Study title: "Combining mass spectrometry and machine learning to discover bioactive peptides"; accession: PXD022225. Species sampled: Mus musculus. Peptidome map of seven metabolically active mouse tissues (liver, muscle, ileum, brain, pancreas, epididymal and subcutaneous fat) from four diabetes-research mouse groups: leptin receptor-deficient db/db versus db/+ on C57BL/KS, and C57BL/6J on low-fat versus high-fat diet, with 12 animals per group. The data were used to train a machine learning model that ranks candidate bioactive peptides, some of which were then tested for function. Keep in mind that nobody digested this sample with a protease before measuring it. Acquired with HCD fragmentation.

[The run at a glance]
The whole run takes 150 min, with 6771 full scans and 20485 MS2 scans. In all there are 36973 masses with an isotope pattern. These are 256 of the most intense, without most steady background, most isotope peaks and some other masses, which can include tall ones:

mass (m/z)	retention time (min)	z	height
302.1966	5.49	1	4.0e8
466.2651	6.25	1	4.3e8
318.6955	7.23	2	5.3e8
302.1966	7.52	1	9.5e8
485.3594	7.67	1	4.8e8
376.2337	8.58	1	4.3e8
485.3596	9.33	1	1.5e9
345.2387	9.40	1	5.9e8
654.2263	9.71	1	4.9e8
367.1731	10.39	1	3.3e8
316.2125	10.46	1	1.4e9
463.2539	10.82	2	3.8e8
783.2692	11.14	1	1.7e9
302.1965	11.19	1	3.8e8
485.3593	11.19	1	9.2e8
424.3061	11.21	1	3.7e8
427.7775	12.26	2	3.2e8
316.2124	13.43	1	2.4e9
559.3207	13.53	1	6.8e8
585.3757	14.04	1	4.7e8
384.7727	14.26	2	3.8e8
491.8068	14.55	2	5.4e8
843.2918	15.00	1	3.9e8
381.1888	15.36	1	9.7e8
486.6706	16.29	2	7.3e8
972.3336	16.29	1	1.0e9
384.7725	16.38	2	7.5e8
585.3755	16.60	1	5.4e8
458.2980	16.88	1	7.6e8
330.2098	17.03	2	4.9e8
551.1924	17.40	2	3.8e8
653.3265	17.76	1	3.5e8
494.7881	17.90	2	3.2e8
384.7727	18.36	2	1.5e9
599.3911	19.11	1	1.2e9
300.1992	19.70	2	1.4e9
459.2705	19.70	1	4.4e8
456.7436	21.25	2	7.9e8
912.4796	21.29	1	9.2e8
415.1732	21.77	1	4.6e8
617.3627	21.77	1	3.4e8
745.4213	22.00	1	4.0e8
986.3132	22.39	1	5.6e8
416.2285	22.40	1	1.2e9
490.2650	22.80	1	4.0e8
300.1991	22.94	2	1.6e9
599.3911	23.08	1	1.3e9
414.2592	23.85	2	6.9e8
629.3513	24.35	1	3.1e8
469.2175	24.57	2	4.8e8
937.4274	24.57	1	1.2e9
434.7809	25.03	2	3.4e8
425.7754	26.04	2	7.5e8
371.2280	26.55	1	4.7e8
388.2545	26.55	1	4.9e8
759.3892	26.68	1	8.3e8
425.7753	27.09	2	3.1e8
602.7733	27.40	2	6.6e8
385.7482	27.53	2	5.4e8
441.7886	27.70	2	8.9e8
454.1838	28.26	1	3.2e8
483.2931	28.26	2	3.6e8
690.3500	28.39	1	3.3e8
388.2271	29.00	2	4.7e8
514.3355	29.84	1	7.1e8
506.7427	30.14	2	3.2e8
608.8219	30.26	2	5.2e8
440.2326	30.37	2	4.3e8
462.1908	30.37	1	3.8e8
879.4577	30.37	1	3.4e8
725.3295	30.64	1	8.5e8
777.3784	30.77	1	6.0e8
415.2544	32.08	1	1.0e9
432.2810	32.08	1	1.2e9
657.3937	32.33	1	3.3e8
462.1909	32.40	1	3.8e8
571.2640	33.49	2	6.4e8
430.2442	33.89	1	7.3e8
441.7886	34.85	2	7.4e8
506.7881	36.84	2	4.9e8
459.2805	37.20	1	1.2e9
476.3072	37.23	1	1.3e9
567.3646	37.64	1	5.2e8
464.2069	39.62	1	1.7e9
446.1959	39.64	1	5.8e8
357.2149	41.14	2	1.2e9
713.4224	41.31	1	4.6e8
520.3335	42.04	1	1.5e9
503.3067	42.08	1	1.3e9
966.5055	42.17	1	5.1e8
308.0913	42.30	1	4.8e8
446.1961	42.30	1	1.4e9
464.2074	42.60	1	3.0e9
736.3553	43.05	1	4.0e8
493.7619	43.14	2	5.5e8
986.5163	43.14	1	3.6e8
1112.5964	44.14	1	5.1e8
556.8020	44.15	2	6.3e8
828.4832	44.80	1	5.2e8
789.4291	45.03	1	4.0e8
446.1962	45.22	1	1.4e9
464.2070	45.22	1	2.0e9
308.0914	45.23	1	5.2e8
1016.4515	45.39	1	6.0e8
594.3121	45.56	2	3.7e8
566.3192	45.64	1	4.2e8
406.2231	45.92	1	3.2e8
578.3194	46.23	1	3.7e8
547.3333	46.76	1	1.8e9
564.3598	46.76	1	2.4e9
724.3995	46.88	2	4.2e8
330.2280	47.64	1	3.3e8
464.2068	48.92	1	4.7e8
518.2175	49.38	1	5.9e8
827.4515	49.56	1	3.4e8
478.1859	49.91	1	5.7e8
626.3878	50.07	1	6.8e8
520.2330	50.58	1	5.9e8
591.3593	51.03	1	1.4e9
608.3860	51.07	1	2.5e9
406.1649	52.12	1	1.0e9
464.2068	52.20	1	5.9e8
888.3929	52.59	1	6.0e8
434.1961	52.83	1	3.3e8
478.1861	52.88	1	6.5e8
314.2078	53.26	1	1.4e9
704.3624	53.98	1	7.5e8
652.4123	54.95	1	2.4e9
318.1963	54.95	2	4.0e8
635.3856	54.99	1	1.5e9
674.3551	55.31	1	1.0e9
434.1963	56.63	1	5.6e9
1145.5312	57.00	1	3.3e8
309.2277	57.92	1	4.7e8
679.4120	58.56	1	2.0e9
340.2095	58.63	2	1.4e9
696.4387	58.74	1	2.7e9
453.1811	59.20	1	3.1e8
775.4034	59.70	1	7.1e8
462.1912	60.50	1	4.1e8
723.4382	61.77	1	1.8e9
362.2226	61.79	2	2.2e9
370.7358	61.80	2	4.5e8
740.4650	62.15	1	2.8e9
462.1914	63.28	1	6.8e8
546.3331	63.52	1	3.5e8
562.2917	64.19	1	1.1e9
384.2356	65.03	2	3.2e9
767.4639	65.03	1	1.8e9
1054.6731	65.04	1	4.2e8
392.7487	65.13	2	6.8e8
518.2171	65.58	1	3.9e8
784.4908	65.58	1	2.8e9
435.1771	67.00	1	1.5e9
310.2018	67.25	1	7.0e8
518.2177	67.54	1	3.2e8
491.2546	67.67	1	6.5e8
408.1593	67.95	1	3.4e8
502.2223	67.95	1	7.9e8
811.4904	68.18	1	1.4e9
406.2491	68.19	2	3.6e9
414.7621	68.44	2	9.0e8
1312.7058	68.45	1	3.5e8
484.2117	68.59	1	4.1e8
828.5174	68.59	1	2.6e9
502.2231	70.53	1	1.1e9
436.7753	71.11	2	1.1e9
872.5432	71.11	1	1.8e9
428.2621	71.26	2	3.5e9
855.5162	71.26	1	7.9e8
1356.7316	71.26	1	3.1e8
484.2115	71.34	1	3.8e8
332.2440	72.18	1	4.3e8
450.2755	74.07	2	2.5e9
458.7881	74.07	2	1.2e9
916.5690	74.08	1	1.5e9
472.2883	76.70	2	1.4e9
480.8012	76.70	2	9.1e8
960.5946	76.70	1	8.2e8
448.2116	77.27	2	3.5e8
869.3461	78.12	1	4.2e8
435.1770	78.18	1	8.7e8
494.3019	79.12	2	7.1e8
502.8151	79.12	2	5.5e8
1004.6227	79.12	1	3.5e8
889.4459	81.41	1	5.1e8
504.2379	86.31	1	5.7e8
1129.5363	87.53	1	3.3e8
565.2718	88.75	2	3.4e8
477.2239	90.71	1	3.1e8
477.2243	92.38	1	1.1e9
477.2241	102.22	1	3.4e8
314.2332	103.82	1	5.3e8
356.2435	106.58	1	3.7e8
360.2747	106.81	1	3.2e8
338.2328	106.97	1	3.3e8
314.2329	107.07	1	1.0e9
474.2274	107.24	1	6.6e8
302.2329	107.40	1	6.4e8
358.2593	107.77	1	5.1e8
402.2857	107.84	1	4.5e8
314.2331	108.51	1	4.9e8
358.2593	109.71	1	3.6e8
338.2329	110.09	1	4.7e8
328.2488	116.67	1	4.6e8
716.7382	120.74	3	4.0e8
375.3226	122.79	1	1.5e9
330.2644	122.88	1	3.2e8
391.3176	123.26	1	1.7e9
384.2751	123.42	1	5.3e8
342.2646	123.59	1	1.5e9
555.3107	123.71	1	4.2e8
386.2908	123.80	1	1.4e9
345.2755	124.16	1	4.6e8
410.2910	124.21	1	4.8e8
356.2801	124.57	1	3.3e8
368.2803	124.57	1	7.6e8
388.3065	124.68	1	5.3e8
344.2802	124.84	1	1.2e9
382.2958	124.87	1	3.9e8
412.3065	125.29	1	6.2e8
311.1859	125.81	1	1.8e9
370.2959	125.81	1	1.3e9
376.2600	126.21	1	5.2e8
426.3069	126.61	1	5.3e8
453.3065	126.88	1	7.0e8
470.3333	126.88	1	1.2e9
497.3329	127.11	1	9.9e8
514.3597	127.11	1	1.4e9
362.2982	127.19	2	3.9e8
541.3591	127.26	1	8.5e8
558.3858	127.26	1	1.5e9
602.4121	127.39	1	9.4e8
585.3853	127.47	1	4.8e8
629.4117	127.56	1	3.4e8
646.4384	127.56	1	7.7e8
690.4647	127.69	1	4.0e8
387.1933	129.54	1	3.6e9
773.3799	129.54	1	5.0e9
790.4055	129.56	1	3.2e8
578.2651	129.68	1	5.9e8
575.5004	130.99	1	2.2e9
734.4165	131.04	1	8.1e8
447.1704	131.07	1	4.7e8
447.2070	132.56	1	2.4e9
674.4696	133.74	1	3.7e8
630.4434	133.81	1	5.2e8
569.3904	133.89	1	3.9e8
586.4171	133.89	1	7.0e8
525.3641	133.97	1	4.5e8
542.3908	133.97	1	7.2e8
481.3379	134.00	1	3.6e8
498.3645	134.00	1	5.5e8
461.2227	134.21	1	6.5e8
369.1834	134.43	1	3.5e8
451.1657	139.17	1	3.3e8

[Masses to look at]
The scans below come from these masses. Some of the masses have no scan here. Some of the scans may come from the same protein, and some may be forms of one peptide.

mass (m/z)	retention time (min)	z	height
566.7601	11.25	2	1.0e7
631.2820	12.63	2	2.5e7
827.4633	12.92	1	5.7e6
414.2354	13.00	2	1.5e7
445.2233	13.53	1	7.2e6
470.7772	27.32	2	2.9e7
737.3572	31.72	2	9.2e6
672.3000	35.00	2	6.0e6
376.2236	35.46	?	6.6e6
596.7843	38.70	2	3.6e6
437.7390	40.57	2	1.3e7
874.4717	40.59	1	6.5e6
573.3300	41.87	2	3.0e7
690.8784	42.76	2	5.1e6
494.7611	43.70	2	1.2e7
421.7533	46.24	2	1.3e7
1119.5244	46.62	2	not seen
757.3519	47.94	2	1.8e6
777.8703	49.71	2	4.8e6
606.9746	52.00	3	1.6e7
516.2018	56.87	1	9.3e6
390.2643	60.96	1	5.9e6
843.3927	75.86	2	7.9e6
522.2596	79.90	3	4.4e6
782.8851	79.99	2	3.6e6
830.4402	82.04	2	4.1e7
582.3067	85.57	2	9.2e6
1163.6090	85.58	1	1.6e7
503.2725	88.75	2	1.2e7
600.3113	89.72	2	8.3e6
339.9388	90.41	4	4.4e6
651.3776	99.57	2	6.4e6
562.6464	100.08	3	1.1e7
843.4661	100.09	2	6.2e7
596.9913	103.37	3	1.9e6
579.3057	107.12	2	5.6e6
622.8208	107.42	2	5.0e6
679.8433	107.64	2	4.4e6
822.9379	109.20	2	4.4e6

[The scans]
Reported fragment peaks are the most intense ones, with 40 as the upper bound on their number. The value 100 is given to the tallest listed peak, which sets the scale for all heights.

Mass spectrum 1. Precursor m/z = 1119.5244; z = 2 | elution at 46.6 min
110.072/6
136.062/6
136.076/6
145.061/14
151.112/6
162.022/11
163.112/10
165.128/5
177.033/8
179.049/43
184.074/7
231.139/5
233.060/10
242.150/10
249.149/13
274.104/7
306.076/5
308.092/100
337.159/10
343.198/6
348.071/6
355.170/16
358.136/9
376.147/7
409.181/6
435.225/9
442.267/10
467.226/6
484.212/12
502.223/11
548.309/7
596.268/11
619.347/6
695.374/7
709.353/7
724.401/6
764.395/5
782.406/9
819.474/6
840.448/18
ID: PGPTQTLSPNGENNNDIIQDN
Certainty: low, 60%
Alternative assignments: another sequence or form (low, 40%)
Source protein: Microtubule-associated protein RP/EB family member 2 (Mapre2, Q8R001), if the peptide is right
Fragment matches:
m/z 358.136: y3-H2O
m/z 376.147: y3
m/z 695.374: b7
m/z 764.395: b8-H2O
m/z 782.406: b8

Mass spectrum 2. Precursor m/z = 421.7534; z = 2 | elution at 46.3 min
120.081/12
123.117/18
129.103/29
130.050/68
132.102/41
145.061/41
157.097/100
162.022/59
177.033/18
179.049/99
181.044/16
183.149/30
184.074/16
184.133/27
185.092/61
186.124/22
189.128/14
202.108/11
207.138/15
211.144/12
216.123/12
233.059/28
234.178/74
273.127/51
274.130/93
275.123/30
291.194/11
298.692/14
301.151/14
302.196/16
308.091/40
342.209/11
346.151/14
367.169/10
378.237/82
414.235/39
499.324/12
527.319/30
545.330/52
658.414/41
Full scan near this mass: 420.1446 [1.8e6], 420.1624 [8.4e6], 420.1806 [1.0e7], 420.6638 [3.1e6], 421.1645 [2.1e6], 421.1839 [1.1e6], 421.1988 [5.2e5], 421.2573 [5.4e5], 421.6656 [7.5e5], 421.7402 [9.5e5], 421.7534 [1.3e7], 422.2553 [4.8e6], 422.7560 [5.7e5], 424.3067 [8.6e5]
ID: SPLGKDLL
Certainty: high, 99%
Source protein: Serotransferrin (Tf, Q921I1)
Fragment matches:
m/z 132.102: y1
m/z 157.097: a2
m/z 185.092: b2
m/z 301.151: internal GKD
m/z 378.237: y7(2+)
m/z 414.235: internal LGKD
m/z 527.319: y5-H2O
m/z 545.330: y5
m/z 658.414: y6

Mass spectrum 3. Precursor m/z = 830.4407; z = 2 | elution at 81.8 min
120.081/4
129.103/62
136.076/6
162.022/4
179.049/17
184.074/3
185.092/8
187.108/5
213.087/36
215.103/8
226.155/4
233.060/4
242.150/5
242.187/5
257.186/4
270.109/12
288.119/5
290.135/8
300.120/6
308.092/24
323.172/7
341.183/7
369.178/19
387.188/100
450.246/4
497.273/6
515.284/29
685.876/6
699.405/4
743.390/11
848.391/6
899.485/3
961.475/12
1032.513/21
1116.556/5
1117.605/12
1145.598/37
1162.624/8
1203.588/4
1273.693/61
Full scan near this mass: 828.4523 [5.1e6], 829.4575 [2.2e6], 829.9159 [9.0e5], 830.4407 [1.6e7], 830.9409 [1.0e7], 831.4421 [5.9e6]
ID: (ac)-ANSERTFIAIKPDGV
Certainty: high, 99%
Source protein: Nucleoside diphosphate kinase (Nme1nme2, E9PZF0)
Fragment matches:
m/z 120.081: Imm-F
m/z 185.092: internal PD-CO
m/z 213.087: internal PD
m/z 226.155: internal KP
m/z 242.187: internal IK
m/z 270.109: internal PDG
m/z 290.135: y3
m/z 341.183: internal KPD
m/z 369.178: y4-H2O
m/z 387.188: y4
m/z 497.273: y5-H2O
m/z 515.284: y5
m/z 685.876: b12(2+)
m/z 699.405: y7
m/z 743.390: b13(2+)
m/z 848.391: b7
m/z 961.475: b8
m/z 1032.513: b9
m/z 1117.605: a10
m/z 1145.598: b10
m/z 1273.693: b11

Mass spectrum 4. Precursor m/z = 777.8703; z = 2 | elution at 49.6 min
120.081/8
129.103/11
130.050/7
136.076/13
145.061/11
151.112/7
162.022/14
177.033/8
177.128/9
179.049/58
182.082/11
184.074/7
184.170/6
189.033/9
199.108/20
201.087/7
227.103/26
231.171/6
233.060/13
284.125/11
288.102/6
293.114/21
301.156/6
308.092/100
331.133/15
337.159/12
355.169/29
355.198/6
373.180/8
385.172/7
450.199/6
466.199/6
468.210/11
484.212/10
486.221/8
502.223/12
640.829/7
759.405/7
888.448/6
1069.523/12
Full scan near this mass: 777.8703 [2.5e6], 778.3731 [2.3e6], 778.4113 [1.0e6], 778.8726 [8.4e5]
ID: PEGTTPEKYLGAEY
Certainty: fairly high, 90%
Source protein: Serotransferrin (Tf, Q921I1)
Fragment matches:
m/z 136.076: Imm-Y
m/z 182.082: y1
m/z 199.108: a2
m/z 227.103: b2
m/z 284.125: b3
m/z 293.114: y2-H2O
m/z 355.198: internal PEK
m/z 385.172: b4
m/z 468.210: b5-H2O
m/z 486.221: b5
m/z 1069.523: y9

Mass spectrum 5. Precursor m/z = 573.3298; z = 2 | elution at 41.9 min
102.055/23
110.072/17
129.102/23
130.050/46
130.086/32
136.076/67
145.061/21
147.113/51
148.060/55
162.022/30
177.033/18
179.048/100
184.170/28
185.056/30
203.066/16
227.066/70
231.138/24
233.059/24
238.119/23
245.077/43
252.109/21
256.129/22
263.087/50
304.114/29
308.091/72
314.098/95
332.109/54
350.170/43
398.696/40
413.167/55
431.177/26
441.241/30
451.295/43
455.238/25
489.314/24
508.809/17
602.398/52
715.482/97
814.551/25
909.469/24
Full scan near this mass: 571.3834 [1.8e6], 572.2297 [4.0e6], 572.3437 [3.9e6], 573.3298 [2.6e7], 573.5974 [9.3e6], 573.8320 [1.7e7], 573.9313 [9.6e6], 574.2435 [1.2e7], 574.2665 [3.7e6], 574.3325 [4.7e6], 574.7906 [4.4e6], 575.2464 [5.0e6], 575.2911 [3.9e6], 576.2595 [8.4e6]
ID: (ac)-SDSVILRSVK
Certainty: high, 99%
Source protein: Bile salt export pump (Abcb11, Q9QY30)
Fragment matches:
m/z 102.055: a1
m/z 129.102: y1-H2O
m/z 130.050: b1
m/z 130.086: y1-NH3
m/z 147.113: y1
m/z 185.056: internal DS-H2O
m/z 203.066: internal DS
m/z 227.066: b2-H2O
m/z 245.077: b2
m/z 304.114: a3
m/z 314.098: b3-H2O
m/z 332.109: b3
m/z 413.167: b4-H2O
m/z 431.177: b4
m/z 451.295: y8(2+)
m/z 489.314: y4
m/z 508.809: y9(2+)
m/z 602.398: y5
m/z 715.482: y6
m/z 814.551: y7

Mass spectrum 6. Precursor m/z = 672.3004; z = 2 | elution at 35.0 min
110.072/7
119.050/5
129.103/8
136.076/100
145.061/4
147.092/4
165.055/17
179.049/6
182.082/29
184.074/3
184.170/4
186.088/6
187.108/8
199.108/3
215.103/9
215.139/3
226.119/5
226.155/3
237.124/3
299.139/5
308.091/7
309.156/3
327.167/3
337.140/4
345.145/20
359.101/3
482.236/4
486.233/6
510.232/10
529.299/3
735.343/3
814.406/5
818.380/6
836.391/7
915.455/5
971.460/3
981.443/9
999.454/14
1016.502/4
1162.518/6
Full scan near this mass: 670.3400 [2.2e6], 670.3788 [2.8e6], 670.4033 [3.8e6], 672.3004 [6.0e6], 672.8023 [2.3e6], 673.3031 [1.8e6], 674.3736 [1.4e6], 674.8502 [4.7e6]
ID: GSVEHPQTYYY
Certainty: high, 99%
Source protein: Serotransferrin (Tf, Q921I1)
Fragment matches:
m/z 110.072: Imm-H
m/z 136.076: Imm-Y
m/z 145.061: b2
m/z 182.082: y1
m/z 187.108: internal SV
m/z 226.119: b3-H2O
m/z 309.156: internal PQT-H2O
m/z 327.167: internal PQT
m/z 345.145: y2
m/z 482.236: a5
m/z 510.232: b5
m/z 735.343: b7
m/z 818.380: b8-H2O
m/z 836.391: b8
m/z 971.460: a9
m/z 981.443: b9-H2O
m/z 999.454: b9
m/z 1162.518: b10

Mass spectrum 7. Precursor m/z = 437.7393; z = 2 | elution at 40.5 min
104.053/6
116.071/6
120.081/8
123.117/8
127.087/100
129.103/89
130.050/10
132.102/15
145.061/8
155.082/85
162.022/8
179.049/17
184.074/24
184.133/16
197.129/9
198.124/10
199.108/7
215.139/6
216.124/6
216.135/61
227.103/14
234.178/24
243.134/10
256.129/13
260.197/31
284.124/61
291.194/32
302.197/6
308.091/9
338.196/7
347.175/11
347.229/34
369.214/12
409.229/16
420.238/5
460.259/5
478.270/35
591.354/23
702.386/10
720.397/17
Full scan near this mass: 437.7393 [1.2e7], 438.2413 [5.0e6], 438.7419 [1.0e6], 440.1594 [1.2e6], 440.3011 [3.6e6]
ID: GPEIMSKL
Certainty: high, 99%
Source protein: Transitional endoplasmic reticulum ATPase (Vcp, Q01853)
Fragment matches:
m/z 104.053: Imm-M
m/z 127.087: a2
m/z 132.102: y1
m/z 155.082: b2
m/z 198.124: internal SK-H2O
m/z 199.108: internal PE-CO
m/z 215.139: internal EI-CO
m/z 216.135: internal SK
m/z 227.103: internal PE
m/z 243.134: internal EI
m/z 256.129: a3
m/z 260.197: y2
m/z 284.124: b3
m/z 347.175: internal MSK
m/z 347.229: y3
m/z 409.229: y7(2+)
m/z 460.259: y4-H2O
m/z 478.270: y4
m/z 591.354: y5
m/z 702.386: y6-H2O
m/z 720.397: y6

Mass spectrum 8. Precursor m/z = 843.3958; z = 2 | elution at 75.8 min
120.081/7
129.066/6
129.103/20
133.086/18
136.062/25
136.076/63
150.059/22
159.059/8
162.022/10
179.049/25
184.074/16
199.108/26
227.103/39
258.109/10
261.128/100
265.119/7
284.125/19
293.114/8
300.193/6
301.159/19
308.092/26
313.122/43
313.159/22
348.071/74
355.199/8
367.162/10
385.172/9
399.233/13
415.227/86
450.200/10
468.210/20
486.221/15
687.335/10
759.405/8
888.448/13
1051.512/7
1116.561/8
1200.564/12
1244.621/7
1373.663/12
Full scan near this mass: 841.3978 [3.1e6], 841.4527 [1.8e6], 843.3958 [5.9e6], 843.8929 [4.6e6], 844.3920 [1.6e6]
Compared with scan 4, this peptide measures about 131.05 Da heavier. Shared peaks include that scan's b2, b3, b4 and b5. Shifted by that mass: that scan's y9 to 1200.564 (y10 here).
ID: PEGTTPEKYLGAEYM
Certainty: fairly high, 90%
Source protein: Serotransferrin (Tf, Q921I1)
Fragment matches:
m/z 136.076: Imm-Y
m/z 150.059: y1
m/z 199.108: a2
m/z 227.103: b2
m/z 258.109: internal GAE
m/z 284.125: b3
m/z 313.122: y2
m/z 355.199: internal PEK
m/z 367.162: b4-H2O
m/z 385.172: b4
m/z 468.210: b5-H2O
m/z 486.221: b5
m/z 687.335: b13(2+)
m/z 1116.561: b10
m/z 1200.564: y10
m/z 1244.621: b12
m/z 1373.663: b13

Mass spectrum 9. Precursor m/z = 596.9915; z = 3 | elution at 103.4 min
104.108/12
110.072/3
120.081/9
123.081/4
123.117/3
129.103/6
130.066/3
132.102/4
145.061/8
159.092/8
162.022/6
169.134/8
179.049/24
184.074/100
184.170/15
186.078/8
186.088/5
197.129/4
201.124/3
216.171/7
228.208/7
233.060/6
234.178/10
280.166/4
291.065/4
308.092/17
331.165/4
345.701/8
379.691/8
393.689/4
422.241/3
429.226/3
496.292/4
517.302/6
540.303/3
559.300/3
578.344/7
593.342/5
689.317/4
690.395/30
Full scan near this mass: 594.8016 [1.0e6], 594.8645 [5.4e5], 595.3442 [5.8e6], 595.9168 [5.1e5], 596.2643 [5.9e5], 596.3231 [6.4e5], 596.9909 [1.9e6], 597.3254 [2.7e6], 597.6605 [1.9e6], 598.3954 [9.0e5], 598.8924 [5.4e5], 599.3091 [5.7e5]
ID: GPHNPWPVTLPPNLHL
Certainty: fairly high, 90%
Source protein: Epididymis-specific alpha-mannosidase (Man2b2, O54782)
Fragment matches:
m/z 110.072: Imm-H
m/z 132.102: y1
m/z 159.092: Imm-W
m/z 345.701: y6(2+)
m/z 393.689: b7(2+)
m/z 496.292: y4
m/z 593.342: y5
m/z 689.317: b6
m/z 690.395: y6

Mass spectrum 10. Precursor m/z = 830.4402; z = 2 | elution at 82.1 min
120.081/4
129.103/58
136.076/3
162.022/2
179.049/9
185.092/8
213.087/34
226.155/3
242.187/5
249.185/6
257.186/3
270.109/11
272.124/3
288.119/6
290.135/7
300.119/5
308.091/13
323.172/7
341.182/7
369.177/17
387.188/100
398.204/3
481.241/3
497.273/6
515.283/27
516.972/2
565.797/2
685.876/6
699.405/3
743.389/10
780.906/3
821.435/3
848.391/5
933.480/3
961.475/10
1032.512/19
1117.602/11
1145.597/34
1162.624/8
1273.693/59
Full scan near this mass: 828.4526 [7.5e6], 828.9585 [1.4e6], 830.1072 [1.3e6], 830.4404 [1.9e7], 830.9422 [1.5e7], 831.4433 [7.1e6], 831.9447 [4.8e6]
The same precursor as scan 3 and at about the same time. The peaks in common include that scan's b10, b11, b12(2+), b13(2+), y3, y4, y5 and y7.
ID: (ac)-ANSERTFIAIKPDGV
Certainty: high, 99%
Source protein: Nucleoside diphosphate kinase (Nme1nme2, E9PZF0)
Fragment matches:
m/z 120.081: Imm-F
m/z 185.092: internal PD-CO
m/z 213.087: internal PD
m/z 226.155: internal KP
m/z 242.187: internal IK
m/z 270.109: internal PDG
m/z 272.124: y3-H2O
m/z 290.135: y3
m/z 341.182: internal KPD
m/z 369.177: y4-H2O
m/z 387.188: y4
m/z 398.204: internal KPDG
m/z 481.241: b8(2+)
m/z 497.273: y5-H2O
m/z 515.283: y5
m/z 685.876: b12(2+)
m/z 699.405: y7
m/z 743.389: b13(2+)
m/z 821.435: prec-H2O(2+)
m/z 848.391: b7
m/z 933.480: a8
m/z 961.475: b8
m/z 1032.512: b9
m/z 1117.602: a10
m/z 1145.597: b10
m/z 1273.693: b11

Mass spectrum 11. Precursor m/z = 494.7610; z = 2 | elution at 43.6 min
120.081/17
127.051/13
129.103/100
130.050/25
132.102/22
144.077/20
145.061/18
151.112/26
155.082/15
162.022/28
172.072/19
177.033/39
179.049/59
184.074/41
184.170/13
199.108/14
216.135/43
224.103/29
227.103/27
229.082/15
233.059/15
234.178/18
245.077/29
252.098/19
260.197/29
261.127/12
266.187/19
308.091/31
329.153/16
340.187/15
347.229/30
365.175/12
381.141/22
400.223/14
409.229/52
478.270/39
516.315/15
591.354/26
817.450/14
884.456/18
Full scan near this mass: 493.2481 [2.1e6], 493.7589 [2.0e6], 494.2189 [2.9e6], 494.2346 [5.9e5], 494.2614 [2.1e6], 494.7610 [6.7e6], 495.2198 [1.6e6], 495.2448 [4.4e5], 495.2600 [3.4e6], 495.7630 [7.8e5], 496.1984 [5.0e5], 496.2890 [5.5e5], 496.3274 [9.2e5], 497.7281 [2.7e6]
Relative to scan 7, the neutral mass is about 114.04 Da heavier. Shared peaks include scan 7's y1, y2, y3, y4, y5 and y7(2+).
ID: NGPEIMSKL
Certainty: high, 99%
Source protein: Transitional endoplasmic reticulum ATPase (Vcp, Q01853)
Fragment matches:
m/z 132.102: y1
m/z 144.077: a2
m/z 172.072: b2
m/z 252.098: b3-NH3
m/z 260.197: y2
m/z 340.187: internal PEI
m/z 347.229: y3
m/z 381.141: b4-NH3
m/z 400.223: y7-H2O(2+)
m/z 409.229: y7(2+)
m/z 478.270: y4
m/z 591.354: y5
m/z 817.450: y7

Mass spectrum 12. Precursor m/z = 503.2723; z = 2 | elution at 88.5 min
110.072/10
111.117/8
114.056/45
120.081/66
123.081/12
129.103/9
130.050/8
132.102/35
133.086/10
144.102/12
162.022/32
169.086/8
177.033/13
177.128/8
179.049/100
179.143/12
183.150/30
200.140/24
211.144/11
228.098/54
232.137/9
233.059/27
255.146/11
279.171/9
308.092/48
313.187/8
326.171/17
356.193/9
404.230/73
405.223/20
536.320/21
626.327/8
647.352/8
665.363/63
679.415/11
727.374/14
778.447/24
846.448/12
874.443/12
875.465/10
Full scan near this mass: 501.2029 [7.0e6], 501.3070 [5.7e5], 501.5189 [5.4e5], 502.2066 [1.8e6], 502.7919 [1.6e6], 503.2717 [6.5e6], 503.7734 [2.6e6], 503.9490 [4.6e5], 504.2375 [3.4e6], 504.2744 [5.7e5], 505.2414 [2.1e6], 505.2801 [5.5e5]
ID: (ac)-ANLERTFI
Certainty: high, 99%
Source protein: Nucleoside diphosphate kinase (Nme1nme2, E9PZF0)
Fragment matches:
m/z 114.056: b1
m/z 120.081: Imm-F
m/z 132.102: y1
m/z 228.098: b2
m/z 279.171: y2
m/z 313.187: a3
m/z 405.223: internal RTF
m/z 536.320: y4
m/z 626.327: b5
m/z 647.352: y5-H2O
m/z 665.363: y5
m/z 727.374: b6
m/z 778.447: y6
m/z 846.448: a7
m/z 874.443: b7
m/z 875.465: y7-NH3

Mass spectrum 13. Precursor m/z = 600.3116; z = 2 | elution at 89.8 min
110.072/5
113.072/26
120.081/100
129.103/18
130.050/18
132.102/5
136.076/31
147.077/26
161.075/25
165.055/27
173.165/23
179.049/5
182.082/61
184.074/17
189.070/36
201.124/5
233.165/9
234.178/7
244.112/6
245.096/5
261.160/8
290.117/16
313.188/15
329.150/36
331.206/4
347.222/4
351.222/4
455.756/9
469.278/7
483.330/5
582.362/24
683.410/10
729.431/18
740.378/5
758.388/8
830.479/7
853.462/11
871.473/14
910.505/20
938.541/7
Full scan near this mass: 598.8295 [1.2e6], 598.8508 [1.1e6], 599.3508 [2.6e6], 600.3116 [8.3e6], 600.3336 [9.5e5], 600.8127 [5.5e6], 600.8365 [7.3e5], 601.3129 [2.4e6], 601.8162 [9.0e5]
ID: GMTPSKGVLFY
Certainty: high, 99%
Source protein: Transitional endoplasmic reticulum ATPase (Vcp, Q01853)
Fragment matches:
m/z 120.081: Imm-F
m/z 136.076: Imm-Y
m/z 161.075: a2
m/z 182.082: y1
m/z 189.070: b2
m/z 233.165: internal LF-CO
m/z 261.160: internal LF
m/z 290.117: b3
m/z 313.188: internal PSK
m/z 329.150: y2
m/z 455.756: y8(2+)
m/z 469.278: internal PSKGV
m/z 582.362: internal PSKGVL
m/z 740.378: b8-H2O
m/z 758.388: b8
m/z 853.462: b9-H2O
m/z 871.473: b9
m/z 910.505: y8

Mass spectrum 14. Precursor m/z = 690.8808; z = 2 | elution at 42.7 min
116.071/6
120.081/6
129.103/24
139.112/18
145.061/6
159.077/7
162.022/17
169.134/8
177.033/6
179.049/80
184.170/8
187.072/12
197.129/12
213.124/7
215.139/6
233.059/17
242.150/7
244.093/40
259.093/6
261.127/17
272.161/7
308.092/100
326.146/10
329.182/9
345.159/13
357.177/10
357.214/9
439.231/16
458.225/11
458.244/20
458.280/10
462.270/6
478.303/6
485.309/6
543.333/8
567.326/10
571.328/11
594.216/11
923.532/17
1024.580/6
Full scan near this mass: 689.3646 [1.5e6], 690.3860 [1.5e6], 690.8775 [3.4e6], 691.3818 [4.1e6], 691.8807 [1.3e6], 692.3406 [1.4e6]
ID: DAGLTPNNLKPVAA
Certainty: fairly high, 90%
Source protein: Serotransferrin (Tf, Q921I1)
Fragment matches:
m/z 159.077: a2
m/z 187.072: b2
m/z 242.150: y3-H2O
m/z 244.093: b3
m/z 272.161: internal GLT
m/z 326.146: internal PNN
m/z 329.182: a4
m/z 357.177: b4
m/z 357.214: y4
m/z 439.231: internal PNNL
m/z 458.225: b5
m/z 462.270: y9(2+)
m/z 485.309: y5
m/z 567.326: internal PNNLK
m/z 923.532: y9
m/z 1024.580: y10

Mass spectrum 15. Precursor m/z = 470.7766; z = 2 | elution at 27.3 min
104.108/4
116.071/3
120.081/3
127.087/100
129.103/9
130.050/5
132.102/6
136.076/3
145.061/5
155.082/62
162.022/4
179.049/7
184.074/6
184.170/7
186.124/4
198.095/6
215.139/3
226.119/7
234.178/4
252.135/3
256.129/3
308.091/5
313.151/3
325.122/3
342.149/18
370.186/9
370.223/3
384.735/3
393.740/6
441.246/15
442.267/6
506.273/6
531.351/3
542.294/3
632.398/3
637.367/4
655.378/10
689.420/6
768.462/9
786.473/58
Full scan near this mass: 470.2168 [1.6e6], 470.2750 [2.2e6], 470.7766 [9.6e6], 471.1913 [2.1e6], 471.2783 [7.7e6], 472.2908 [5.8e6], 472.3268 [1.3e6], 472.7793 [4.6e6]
ID: GPPGTGKTLL
Certainty: low, 50%
Alternative assignments: GPPGTGKTLI (low, 50%)
Source protein: Transitional endoplasmic reticulum ATPase (Vcp, Q01853) (or a close relative)
Fragment matches (first sequence):
m/z 127.087: a2
m/z 132.102: y1
m/z 155.082: b2
m/z 186.124: internal GK
m/z 215.139: internal TL
m/z 252.135: b3
m/z 256.129: internal PGT
m/z 313.151: internal PGTG
m/z 384.735: y8-H2O(2+)
m/z 393.740: y8(2+)
m/z 441.246: internal PGTGK
m/z 442.267: y9(2+)
m/z 531.351: y5
m/z 542.294: internal PGTGKT
m/z 632.398: y6
m/z 689.420: y7
m/z 768.462: y8-H2O
m/z 786.473: y8

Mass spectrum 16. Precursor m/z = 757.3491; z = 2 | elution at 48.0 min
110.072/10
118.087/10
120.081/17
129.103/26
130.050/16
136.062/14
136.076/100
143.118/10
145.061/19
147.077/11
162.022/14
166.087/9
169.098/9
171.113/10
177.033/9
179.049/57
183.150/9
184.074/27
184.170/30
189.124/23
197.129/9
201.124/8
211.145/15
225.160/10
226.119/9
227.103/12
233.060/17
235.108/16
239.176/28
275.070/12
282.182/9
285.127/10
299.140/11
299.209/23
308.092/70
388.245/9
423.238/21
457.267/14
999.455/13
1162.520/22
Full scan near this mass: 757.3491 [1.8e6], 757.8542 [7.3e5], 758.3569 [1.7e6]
Relative to scan 6, this peptide measures about 170.10 Da heavier. The peaks in common include that scan's b2, b9 and b10.
ID: GSVEHPQTYYYAV
Certainty: fairly high, 90%
Source protein: Serotransferrin (Tf, Q921I1)
Fragment matches:
m/z 110.072: Imm-H
m/z 118.087: y1
m/z 136.076: Imm-Y
m/z 145.061: b2
m/z 171.113: y2-H2O
m/z 189.124: y2
m/z 226.119: b3-H2O
m/z 999.455: b9
m/z 1162.520: b10

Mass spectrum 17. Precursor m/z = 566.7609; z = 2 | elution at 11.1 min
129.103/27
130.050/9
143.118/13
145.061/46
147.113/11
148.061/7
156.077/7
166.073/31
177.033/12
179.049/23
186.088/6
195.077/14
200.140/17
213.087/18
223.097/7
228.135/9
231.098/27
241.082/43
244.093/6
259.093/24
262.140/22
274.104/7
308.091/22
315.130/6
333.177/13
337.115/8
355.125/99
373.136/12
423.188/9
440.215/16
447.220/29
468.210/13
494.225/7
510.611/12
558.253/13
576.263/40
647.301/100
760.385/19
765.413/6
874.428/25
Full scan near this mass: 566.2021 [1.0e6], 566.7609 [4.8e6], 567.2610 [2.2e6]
ID: EENLAENADK
Certainty: high, 99%
Source protein: Ornithine aminotransferase, mitochondrial (Oat, P29758)
Fragment matches:
m/z 129.103: y1-H2O
m/z 147.113: y1
m/z 186.088: internal NA
m/z 200.140: internal NL-CO
m/z 228.135: internal NL
m/z 231.098: a2
m/z 241.082: b2-H2O
m/z 244.093: internal EN
m/z 259.093: b2
m/z 262.140: y2
m/z 315.130: internal AEN
m/z 333.177: y3
m/z 355.125: b3-H2O
m/z 373.136: b3
m/z 447.220: y4
m/z 468.210: b4-H2O
m/z 558.253: prec-NH3(2+)
m/z 576.263: y5
m/z 647.301: y6
m/z 760.385: y7
m/z 874.428: y8

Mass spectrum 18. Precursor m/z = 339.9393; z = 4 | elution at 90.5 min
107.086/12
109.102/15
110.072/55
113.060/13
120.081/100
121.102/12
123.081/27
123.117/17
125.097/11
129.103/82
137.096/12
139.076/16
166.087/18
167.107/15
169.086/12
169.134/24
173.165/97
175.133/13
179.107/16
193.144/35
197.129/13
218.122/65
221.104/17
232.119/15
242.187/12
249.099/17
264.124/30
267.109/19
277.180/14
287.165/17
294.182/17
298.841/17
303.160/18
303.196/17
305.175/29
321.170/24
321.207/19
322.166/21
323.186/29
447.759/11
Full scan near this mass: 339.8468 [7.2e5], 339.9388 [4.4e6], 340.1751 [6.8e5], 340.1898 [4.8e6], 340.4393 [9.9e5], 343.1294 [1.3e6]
ID: PVEHPDKFLKF
Certainty: fairly high, 90%
Source protein: Transitional endoplasmic reticulum ATPase (Vcp, Q01853)
Fragment matches:
m/z 110.072: Imm-H
m/z 120.081: Imm-F
m/z 166.087: y1
m/z 169.134: a2
m/z 197.129: b2
m/z 232.119: b4(2+)
m/z 294.182: y2
m/z 298.841: y7(3+)
m/z 447.759: y7(2+)

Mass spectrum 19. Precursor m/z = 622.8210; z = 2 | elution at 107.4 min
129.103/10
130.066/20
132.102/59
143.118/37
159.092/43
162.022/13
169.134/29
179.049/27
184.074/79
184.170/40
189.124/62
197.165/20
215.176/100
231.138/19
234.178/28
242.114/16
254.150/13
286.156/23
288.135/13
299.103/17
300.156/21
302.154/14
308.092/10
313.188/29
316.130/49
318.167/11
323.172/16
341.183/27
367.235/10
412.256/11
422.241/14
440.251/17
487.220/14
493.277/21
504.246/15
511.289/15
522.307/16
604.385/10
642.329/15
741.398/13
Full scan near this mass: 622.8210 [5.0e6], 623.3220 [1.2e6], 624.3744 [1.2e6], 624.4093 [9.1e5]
ID: SGPVVAMVWEGL
Certainty: high, 99%
Source protein: Nucleoside diphosphate kinase (Nme1nme2, E9PZF0) (or a close relative)
Fragment matches:
m/z 132.102: y1
m/z 159.092: Imm-W
m/z 189.124: y2
m/z 242.114: b3
m/z 254.150: internal GPV
m/z 300.156: y3-H2O
m/z 302.154: internal VAM
m/z 313.188: a4
m/z 318.167: y3
m/z 323.172: b4-H2O
m/z 341.183: b4
m/z 367.235: internal PVVA
m/z 412.256: a5
m/z 422.241: b5-H2O
m/z 440.251: b5
m/z 493.277: b6-H2O
m/z 504.246: y4
m/z 511.289: b6
m/z 642.329: b7
m/z 741.398: b8

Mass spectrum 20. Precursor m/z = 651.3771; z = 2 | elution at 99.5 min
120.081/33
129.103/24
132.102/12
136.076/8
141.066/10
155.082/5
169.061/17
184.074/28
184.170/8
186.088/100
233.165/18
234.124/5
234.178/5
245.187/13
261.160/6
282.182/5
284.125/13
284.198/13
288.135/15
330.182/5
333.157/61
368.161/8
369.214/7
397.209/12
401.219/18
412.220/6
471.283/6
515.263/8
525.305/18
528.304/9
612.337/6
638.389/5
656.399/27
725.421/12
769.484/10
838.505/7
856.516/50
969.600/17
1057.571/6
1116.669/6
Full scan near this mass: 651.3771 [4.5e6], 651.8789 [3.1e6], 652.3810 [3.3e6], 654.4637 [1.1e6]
ID: ANFISIKGPELL
Certainty: high, 99%
Source protein: Transitional endoplasmic reticulum ATPase (Vcp, Q01853)
Fragment matches:
m/z 120.081: Imm-F
m/z 132.102: y1
m/z 155.082: internal GP
m/z 169.061: b2-NH3
m/z 186.088: b2
m/z 233.165: internal FI-CO
m/z 245.187: y2
m/z 261.160: internal FI
m/z 284.125: internal GPE
m/z 333.157: b3
m/z 397.209: internal GPEL
m/z 412.220: internal KGPE
m/z 471.283: y4
m/z 515.263: b5-H2O
m/z 528.304: y5
m/z 638.389: y6-H2O
m/z 656.399: y6
m/z 769.484: y7
m/z 838.505: y8-H2O
m/z 856.516: y8
m/z 969.600: y9
m/z 1057.571: b10
m/z 1116.669: y10

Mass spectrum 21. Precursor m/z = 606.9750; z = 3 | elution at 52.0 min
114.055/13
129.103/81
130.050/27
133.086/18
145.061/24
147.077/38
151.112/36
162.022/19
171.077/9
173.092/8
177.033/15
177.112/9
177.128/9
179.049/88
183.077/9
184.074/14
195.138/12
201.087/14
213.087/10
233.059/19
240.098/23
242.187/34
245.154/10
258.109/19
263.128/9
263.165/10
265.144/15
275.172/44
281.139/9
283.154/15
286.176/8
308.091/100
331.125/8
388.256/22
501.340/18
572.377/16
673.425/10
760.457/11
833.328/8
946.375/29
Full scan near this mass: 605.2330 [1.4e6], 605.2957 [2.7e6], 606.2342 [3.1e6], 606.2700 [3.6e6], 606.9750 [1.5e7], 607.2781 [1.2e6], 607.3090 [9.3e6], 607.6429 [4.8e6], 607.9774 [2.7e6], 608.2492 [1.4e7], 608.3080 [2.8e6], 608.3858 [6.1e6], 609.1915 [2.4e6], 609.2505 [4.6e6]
ID: (ac)-ASGADSKGDDLSTAILKQ
Certainty: high, 99%
Source protein: Transitional endoplasmic reticulum ATPase (Vcp, Q01853)
Fragment matches:
m/z 114.055: b1
m/z 130.050: y1-NH3
m/z 147.077: y1
m/z 173.092: a2
m/z 183.077: b2-H2O
m/z 201.087: b2
m/z 240.098: b3-H2O
m/z 258.109: b3
m/z 275.172: y2
m/z 286.176: internal TAI
m/z 331.125: internal SGAD
m/z 388.256: y3
m/z 501.340: y4
m/z 572.377: y5
m/z 673.425: y6
m/z 760.457: y7
m/z 946.375: b10

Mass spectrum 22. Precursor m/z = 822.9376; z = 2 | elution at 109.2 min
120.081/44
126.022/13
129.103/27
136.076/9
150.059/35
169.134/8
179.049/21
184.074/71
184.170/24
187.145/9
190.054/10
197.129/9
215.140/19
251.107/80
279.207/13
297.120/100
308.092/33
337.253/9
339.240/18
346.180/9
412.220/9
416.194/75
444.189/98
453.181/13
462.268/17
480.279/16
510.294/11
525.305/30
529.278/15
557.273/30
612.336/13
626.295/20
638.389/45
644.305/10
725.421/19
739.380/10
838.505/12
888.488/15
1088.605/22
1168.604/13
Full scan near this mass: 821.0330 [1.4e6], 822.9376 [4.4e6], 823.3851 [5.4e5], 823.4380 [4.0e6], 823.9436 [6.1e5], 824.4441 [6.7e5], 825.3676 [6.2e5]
ID: (pyro)-QANFISIKGPELLTM
Certainty: high, 99%
Source protein: Transitional endoplasmic reticulum ATPase (Vcp, Q01853)
Fragment matches:
m/z 120.081: Imm-F
m/z 150.059: y1
m/z 187.145: internal LT-CO
m/z 197.129: internal LT-H2O
m/z 215.140: internal LT
m/z 251.107: y2
m/z 297.120: b3
m/z 346.180: y3-H2O
m/z 412.220: internal KGPE
m/z 416.194: a4
m/z 444.189: b4
m/z 529.278: a5
m/z 557.273: b5
m/z 626.295: b6-H2O
m/z 644.305: b6
m/z 739.380: b7-H2O
m/z 888.488: y8
m/z 1088.605: y10
m/z 1168.604: b11

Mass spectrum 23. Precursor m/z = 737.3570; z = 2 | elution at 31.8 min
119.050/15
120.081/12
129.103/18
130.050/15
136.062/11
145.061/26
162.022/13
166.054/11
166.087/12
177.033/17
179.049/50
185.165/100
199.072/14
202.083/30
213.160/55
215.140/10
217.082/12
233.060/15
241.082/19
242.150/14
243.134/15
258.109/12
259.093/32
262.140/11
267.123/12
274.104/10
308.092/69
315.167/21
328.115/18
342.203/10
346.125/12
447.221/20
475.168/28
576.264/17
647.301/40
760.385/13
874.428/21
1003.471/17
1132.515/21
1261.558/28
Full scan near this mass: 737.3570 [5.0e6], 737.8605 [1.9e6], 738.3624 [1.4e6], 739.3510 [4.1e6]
Compared with scan 17, this peptide measures about 341.19 Da heavier. Recurring here: scan 17's y2, y4, y5, y6, y7 and y8.
ID: VLEEENLAENADK
Certainty: high, 99%
Source protein: Ornithine aminotransferase, mitochondrial (Oat, P29758)
Fragment matches:
m/z 129.103: y1-H2O
m/z 185.165: a2
m/z 213.160: b2
m/z 215.140: internal LE-CO
m/z 241.082: internal EE-H2O
m/z 243.134: internal LE
m/z 259.093: internal EE
m/z 262.140: y2
m/z 315.167: y3-H2O
m/z 342.203: b3
m/z 447.221: y4
m/z 576.264: y5
m/z 647.301: y6
m/z 760.385: y7
m/z 874.428: y8
m/z 1003.471: y9
m/z 1132.515: y10
m/z 1261.558: y11

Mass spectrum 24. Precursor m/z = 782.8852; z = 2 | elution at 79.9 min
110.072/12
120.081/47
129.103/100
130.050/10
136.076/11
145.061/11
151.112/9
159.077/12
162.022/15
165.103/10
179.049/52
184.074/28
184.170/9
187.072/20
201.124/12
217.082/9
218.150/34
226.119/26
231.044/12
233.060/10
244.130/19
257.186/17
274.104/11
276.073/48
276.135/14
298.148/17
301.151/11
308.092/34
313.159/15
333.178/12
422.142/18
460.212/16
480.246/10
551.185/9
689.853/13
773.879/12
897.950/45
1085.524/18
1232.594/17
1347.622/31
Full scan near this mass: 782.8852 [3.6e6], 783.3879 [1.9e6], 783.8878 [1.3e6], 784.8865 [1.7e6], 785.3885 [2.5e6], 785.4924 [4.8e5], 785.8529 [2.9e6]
ID: GESEANVREIFDKA
Certainty: fairly high, 90%
Source protein: Transitional endoplasmic reticulum ATPase (Vcp, Q01853)
Fragment matches:
m/z 120.081: Imm-F
m/z 159.077: a2
m/z 187.072: b2
m/z 201.124: y2-NH3
m/z 218.150: y2
m/z 274.104: b3
m/z 333.178: y3
m/z 480.246: y4
m/z 689.853: y12(2+)
m/z 773.879: prec-H2O(2+)
m/z 1085.524: b10
m/z 1232.594: b11
m/z 1347.622: b12

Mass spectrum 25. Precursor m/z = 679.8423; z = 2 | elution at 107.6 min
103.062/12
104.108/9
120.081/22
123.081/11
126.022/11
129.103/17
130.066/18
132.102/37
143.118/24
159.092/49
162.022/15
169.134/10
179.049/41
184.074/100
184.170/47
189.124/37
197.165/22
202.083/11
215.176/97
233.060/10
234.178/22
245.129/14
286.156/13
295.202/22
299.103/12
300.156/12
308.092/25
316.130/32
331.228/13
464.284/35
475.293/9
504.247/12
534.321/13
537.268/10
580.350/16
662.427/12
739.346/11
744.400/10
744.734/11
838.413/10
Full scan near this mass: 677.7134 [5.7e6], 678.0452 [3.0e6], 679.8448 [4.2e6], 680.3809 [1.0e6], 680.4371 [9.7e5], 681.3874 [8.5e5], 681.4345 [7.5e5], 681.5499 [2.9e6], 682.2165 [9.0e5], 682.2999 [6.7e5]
Compared with scan 19, the neutral mass is about 114.04 Da heavier. The peaks in common include that scan's y1, y2 and y4.
ID: NSGPVVAMVWEGL
Certainty: fairly high, 90%
Source protein: Nucleoside diphosphate kinase (Nme1nme2, E9PZF0)
Fragment matches:
m/z 132.102: y1
m/z 159.092: Imm-W
m/z 184.074: b2-H2O
m/z 189.124: y2
m/z 202.083: b2
m/z 300.156: y3-H2O
m/z 504.247: y4
m/z 537.268: b6-NH3
m/z 739.346: b8-NH3
m/z 838.413: b9-NH3

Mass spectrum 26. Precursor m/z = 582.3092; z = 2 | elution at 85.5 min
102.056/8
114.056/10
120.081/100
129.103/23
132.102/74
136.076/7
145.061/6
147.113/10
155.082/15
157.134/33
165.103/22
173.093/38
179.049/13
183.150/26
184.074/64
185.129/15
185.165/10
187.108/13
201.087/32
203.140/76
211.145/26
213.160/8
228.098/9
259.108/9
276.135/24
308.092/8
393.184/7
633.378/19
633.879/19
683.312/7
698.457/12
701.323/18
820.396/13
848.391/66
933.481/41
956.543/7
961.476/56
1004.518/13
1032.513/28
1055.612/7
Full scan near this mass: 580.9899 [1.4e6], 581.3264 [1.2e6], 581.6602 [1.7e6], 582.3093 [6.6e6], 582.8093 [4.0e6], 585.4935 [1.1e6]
Against scan 10, the neutral mass is about 496.26 Da lighter. Shared peaks include scan 10's b7, b8 and b9. Moved by the same mass: that scan's y7 to 203.140 (y2 here).
ID: (ac)-ANSERTFIAI
Certainty: high, 99%
Source protein: Nucleoside diphosphate kinase (Nme1nme2, E9PZF0)
Fragment matches:
m/z 102.056: Imm-E
m/z 114.056: b1
m/z 120.081: Imm-F
m/z 132.102: y1
m/z 185.129: y2-H2O
m/z 203.140: y2
m/z 228.098: b2
m/z 683.312: b6-H2O
m/z 701.323: b6
m/z 820.396: a7
m/z 848.391: b7
m/z 933.481: a8
m/z 961.476: b8
m/z 1004.518: a9
m/z 1032.513: b9

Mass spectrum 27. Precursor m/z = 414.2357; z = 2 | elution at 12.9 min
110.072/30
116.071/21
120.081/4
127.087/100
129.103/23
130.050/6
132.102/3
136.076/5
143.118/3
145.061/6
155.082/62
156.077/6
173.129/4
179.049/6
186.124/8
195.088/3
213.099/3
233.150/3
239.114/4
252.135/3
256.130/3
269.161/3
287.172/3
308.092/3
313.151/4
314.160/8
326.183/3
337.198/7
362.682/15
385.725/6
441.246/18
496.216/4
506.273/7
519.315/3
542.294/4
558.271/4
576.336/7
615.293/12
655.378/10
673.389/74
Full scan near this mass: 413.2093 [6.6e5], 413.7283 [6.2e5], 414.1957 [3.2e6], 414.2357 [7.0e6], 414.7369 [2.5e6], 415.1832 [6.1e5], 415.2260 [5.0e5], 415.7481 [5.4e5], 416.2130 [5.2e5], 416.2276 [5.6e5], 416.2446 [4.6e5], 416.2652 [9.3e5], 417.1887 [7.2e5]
ID: GPPGTGKTL
Certainty: high, 99%
Source protein: Transitional endoplasmic reticulum ATPase (Vcp, Q01853) (or a close relative)
Fragment matches:
m/z 127.087: a2
m/z 132.102: y1
m/z 155.082: b2
m/z 186.124: internal GK
m/z 233.150: y2
m/z 252.135: b3
m/z 256.130: internal PGT
m/z 269.161: internal TGK-H2O
m/z 287.172: internal TGK
m/z 313.151: internal PGTG
m/z 337.198: y7(2+)
m/z 385.725: y8(2+)
m/z 441.246: internal PGTGK
m/z 519.315: y5
m/z 542.294: internal PGTGKT
m/z 576.336: y6
m/z 655.378: y7-H2O
m/z 673.389: y7

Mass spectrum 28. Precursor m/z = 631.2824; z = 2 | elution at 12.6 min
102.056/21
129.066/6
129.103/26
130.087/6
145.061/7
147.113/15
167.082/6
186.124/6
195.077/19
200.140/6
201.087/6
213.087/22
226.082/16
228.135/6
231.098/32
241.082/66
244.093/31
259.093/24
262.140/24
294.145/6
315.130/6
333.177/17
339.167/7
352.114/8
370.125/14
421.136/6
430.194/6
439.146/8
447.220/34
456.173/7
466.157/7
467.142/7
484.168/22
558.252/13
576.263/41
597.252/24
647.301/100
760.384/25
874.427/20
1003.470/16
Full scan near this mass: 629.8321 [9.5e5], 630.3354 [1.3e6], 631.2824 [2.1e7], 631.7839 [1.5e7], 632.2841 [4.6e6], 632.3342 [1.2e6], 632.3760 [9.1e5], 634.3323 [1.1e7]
Relative to scan 17, the neutral mass is about 129.04 Da heavier. Recurring here: scan 17's y1, y2, y3, y4, y5, y6, y7 and y8.
ID: EEENLAENADK
Certainty: high, 99%
Source protein: Ornithine aminotransferase, mitochondrial (Oat, P29758)
Fragment matches:
m/z 102.056: a1
m/z 129.103: y1-H2O
m/z 130.087: y1-NH3
m/z 147.113: y1
m/z 200.140: internal NL-CO
m/z 201.087: internal AE
m/z 226.082: internal EN-H2O
m/z 228.135: internal NL
m/z 231.098: a2
m/z 241.082: b2-H2O
m/z 244.093: internal EN
m/z 259.093: b2
m/z 262.140: y2
m/z 315.130: internal AEN
m/z 333.177: y3
m/z 370.125: b3-H2O
m/z 430.194: y4-NH3
m/z 447.220: y4
m/z 484.168: b4-H2O
m/z 558.252: y5-H2O
m/z 576.263: y5
m/z 597.252: b5-H2O
m/z 647.301: y6
m/z 760.384: y7
m/z 874.427: y8
m/z 1003.470: y9

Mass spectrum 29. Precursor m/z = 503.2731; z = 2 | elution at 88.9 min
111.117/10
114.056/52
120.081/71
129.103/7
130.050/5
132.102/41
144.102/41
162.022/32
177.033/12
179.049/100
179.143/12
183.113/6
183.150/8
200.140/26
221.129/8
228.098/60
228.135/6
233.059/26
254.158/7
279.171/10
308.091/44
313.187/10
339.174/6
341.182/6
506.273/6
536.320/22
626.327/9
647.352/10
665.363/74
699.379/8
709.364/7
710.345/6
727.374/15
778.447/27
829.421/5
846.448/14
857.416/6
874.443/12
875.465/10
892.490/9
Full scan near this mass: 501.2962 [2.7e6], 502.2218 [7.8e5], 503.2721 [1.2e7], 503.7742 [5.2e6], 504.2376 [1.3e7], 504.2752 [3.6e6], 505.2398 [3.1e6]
Same precursor as scan 12 and at about the same time. The peaks in common include that scan's b5, b6, b7, y1, y2, y4, y5 and y6.
ID: (ac)-ANLERTFI
Certainty: high, 99%
Source protein: Nucleoside diphosphate kinase (Nme1nme2, E9PZF0)
Fragment matches:
m/z 114.056: b1
m/z 120.081: Imm-F
m/z 132.102: y1
m/z 200.140: internal NL-CO
m/z 228.098: b2
m/z 228.135: internal NL
m/z 279.171: y2
m/z 313.187: a3
m/z 341.182: b3
m/z 536.320: y4
m/z 626.327: b5
m/z 647.352: y5-H2O
m/z 665.363: y5
m/z 699.379: a6
m/z 709.364: b6-H2O
m/z 710.345: b6-NH3
m/z 727.374: b6
m/z 778.447: y6
m/z 846.448: a7
m/z 857.416: b7-NH3
m/z 874.443: b7
m/z 875.465: y7-NH3
m/z 892.490: y7

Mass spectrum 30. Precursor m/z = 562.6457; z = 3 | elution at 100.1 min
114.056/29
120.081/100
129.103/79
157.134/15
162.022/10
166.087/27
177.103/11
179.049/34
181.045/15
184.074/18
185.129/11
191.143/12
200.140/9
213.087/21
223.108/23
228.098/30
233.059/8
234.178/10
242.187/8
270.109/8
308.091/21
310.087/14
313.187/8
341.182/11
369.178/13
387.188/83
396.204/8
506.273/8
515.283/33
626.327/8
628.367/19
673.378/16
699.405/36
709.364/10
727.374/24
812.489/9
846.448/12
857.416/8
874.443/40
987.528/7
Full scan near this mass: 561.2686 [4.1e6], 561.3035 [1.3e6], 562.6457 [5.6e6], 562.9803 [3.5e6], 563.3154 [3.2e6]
Compared with scan 29, the neutral mass is about 680.38 Da heavier. Recurring here: that scan's b1, b2, b3, b5, b6 and b7. Shifted by that mass: scan 29's y1 to 812.489 (y8 here).
ID: (ac)-ANLERTFIAIKPDGV
Certainty: high, 99%
Source protein: Nucleoside diphosphate kinase (Nme1nme2, E9PZF0)
Fragment matches:
m/z 114.056: b1
m/z 120.081: Imm-F
m/z 157.134: internal IA-CO
m/z 185.129: internal IA
m/z 213.087: internal PD
m/z 228.098: b2
m/z 242.187: internal IK
m/z 270.109: internal PDG
m/z 313.187: a3
m/z 341.182: b3
m/z 369.178: y4-H2O
m/z 387.188: y4
m/z 515.283: y5
m/z 626.327: b5
m/z 628.367: y6
m/z 673.378: y12(2+)
m/z 699.405: y7
m/z 709.364: b6-H2O
m/z 727.374: b6
m/z 812.489: y8
m/z 846.448: a7
m/z 857.416: b7-NH3
m/z 874.443: b7
m/z 987.528: b8

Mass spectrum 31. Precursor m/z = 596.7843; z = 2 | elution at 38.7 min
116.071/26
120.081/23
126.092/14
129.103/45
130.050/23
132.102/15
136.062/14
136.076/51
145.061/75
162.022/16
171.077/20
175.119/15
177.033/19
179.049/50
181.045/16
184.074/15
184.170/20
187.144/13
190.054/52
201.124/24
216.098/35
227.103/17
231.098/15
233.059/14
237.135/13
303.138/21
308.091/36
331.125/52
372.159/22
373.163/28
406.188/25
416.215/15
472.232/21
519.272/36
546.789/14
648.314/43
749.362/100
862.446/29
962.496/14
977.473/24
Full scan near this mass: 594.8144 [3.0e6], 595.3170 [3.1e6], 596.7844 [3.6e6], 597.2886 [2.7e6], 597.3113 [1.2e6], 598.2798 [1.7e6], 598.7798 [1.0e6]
ID: SGADLTEICQR
Certainty: high, 99%
Source protein: Transitional endoplasmic reticulum ATPase (Vcp, Q01853)
Fragment matches:
m/z 145.061: b2
m/z 175.119: y1
m/z 216.098: b3
m/z 331.125: b4
m/z 406.188: y3
m/z 519.272: y4
m/z 648.314: y5
m/z 749.362: y6
m/z 862.446: y7
m/z 977.473: y8

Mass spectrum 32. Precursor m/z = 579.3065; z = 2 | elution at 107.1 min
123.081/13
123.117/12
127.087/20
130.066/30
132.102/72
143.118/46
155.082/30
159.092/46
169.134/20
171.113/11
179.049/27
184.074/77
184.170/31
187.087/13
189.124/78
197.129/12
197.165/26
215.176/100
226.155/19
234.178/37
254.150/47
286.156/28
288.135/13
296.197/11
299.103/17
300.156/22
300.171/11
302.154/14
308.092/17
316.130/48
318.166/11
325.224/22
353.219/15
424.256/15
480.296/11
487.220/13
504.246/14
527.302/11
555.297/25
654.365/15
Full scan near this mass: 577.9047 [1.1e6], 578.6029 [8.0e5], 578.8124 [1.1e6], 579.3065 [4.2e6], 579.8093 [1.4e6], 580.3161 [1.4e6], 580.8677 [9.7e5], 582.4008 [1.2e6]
Compared with scan 19, the neutral mass is about 87.03 Da lighter. Recurring here: scan 19's y1, y2, y3 and y4. Moved by the same mass: that scan's b3 to 155.082 (b2 here), b4 to 254.150 (b3 here), b5 to 353.219 (b4 here), b6 to 424.256 (b5 here), b7 to 555.297 (b6 here).
ID: GPVVAMVWEGL
Certainty: high, 99%
Source protein: Nucleoside diphosphate kinase (Nme1nme2, E9PZF0) (or a close relative)
Fragment matches:
m/z 127.087: a2
m/z 132.102: y1
m/z 155.082: b2
m/z 159.092: Imm-W
m/z 171.113: y2-H2O
m/z 189.124: y2
m/z 226.155: a3
m/z 254.150: b3
m/z 296.197: internal PVV
m/z 300.156: y3-H2O
m/z 302.154: internal VAM
m/z 318.166: y3
m/z 325.224: a4
m/z 353.219: b4
m/z 424.256: b5
m/z 504.246: y4
m/z 527.302: a6
m/z 555.297: b6
m/z 654.365: b7

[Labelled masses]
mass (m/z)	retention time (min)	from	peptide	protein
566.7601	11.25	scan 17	EENLAENADK	Oat
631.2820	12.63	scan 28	EEENLAENADK	Oat
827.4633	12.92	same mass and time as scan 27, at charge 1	GPPGTGKTL	Vcp (or a close relative)
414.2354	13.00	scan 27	GPPGTGKTL	Vcp (or a close relative)
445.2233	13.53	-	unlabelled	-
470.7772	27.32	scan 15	GPPGTGKTLL (I or L uncertain)	Vcp (or a close relative)
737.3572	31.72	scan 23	VLEEENLAENADK	Oat
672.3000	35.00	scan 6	GSVEHPQTYYY	Tf
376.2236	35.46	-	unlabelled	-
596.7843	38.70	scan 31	SGADLTEICQR	Vcp
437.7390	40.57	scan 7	GPEIMSKL	Vcp
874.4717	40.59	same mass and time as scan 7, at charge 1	GPEIMSKL	Vcp
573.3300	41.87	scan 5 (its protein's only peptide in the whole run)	(ac)-SDSVILRSVK	Abcb11 (rests on one peptide)
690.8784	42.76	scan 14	DAGLTPNNLKPVAA	Tf
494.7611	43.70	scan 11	NGPEIMSKL	Vcp
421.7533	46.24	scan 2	SPLGKDLL	Tf
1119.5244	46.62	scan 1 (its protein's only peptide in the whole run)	PGPTQTLSPNGENNNDIIQDN (uncertain)	Mapre2, if the peptide is right (rests on one peptide)
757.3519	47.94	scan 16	GSVEHPQTYYYAV	Tf
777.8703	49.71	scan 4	PEGTTPEKYLGAEY	Tf
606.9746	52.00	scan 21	(ac)-ASGADSKGDDLSTAILKQ	Vcp
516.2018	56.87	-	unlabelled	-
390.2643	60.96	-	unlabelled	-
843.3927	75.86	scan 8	PEGTTPEKYLGAEYM	Tf
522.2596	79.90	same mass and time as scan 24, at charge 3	GESEANVREIFDKA	Vcp
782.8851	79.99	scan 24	GESEANVREIFDKA	Vcp
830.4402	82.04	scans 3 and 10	(ac)-ANSERTFIAIKPDGV	Nme1nme2
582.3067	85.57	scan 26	(ac)-ANSERTFIAI	Nme1nme2
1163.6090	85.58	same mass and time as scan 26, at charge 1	(ac)-ANSERTFIAI	Nme1nme2
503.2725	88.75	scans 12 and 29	(ac)-ANLERTFI	Nme1nme2
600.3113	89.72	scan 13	GMTPSKGVLFY	Vcp
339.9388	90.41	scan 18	PVEHPDKFLKF	Vcp
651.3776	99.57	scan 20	ANFISIKGPELL	Vcp
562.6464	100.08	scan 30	(ac)-ANLERTFIAIKPDGV	Nme1nme2
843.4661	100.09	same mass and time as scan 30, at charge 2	(ac)-ANLERTFIAIKPDGV	Nme1nme2
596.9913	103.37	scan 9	GPHNPWPVTLPPNLHL	Man2b2
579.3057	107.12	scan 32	GPVVAMVWEGL	Nme1nme2 (or a close relative)
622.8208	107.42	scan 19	SGPVVAMVWEGL	Nme1nme2 (or a close relative)
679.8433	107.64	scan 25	NSGPVVAMVWEGL	Nme1nme2
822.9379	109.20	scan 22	(pyro)-QANFISIKGPELLTM	Vcp

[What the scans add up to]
- Scans 2, 4, 6, 8, 14 and 16: 6 peptides of Serotransferrin (Tf, Q921I1). These scans cover residues 88-101, 105-117, 306-313 and 660-674 of its 697 residues.
- Scans 3, 10, 12, 19, 25, 26, 29, 30 and 32: 7 peptides of Nucleoside diphosphate kinase (Nme1nme2, E9PZF0). These scans cover residues 2-16, 70-81, 117-131 and 184-196 of its 267 residues. 2 of the peptides could also come from a close relative.
- Scans 7, 11, 13, 15, 18, 20, 21, 22, 24, 27 and 31: 11 peptides of Transitional endoplasmic reticulum ATPase (Vcp, Q01853). These scans cover residues 2-19, 245-254, 270-278, 496-517, 536-550, 553-566 and 683-693 of its 806 residues. 2 of the peptides could also come from a close relative.
- Scans 17, 23 and 28: 3 peptides of Ornithine aminotransferase, mitochondrial (Oat, P29758). These scans cover residues 339-351 of its 439 residues.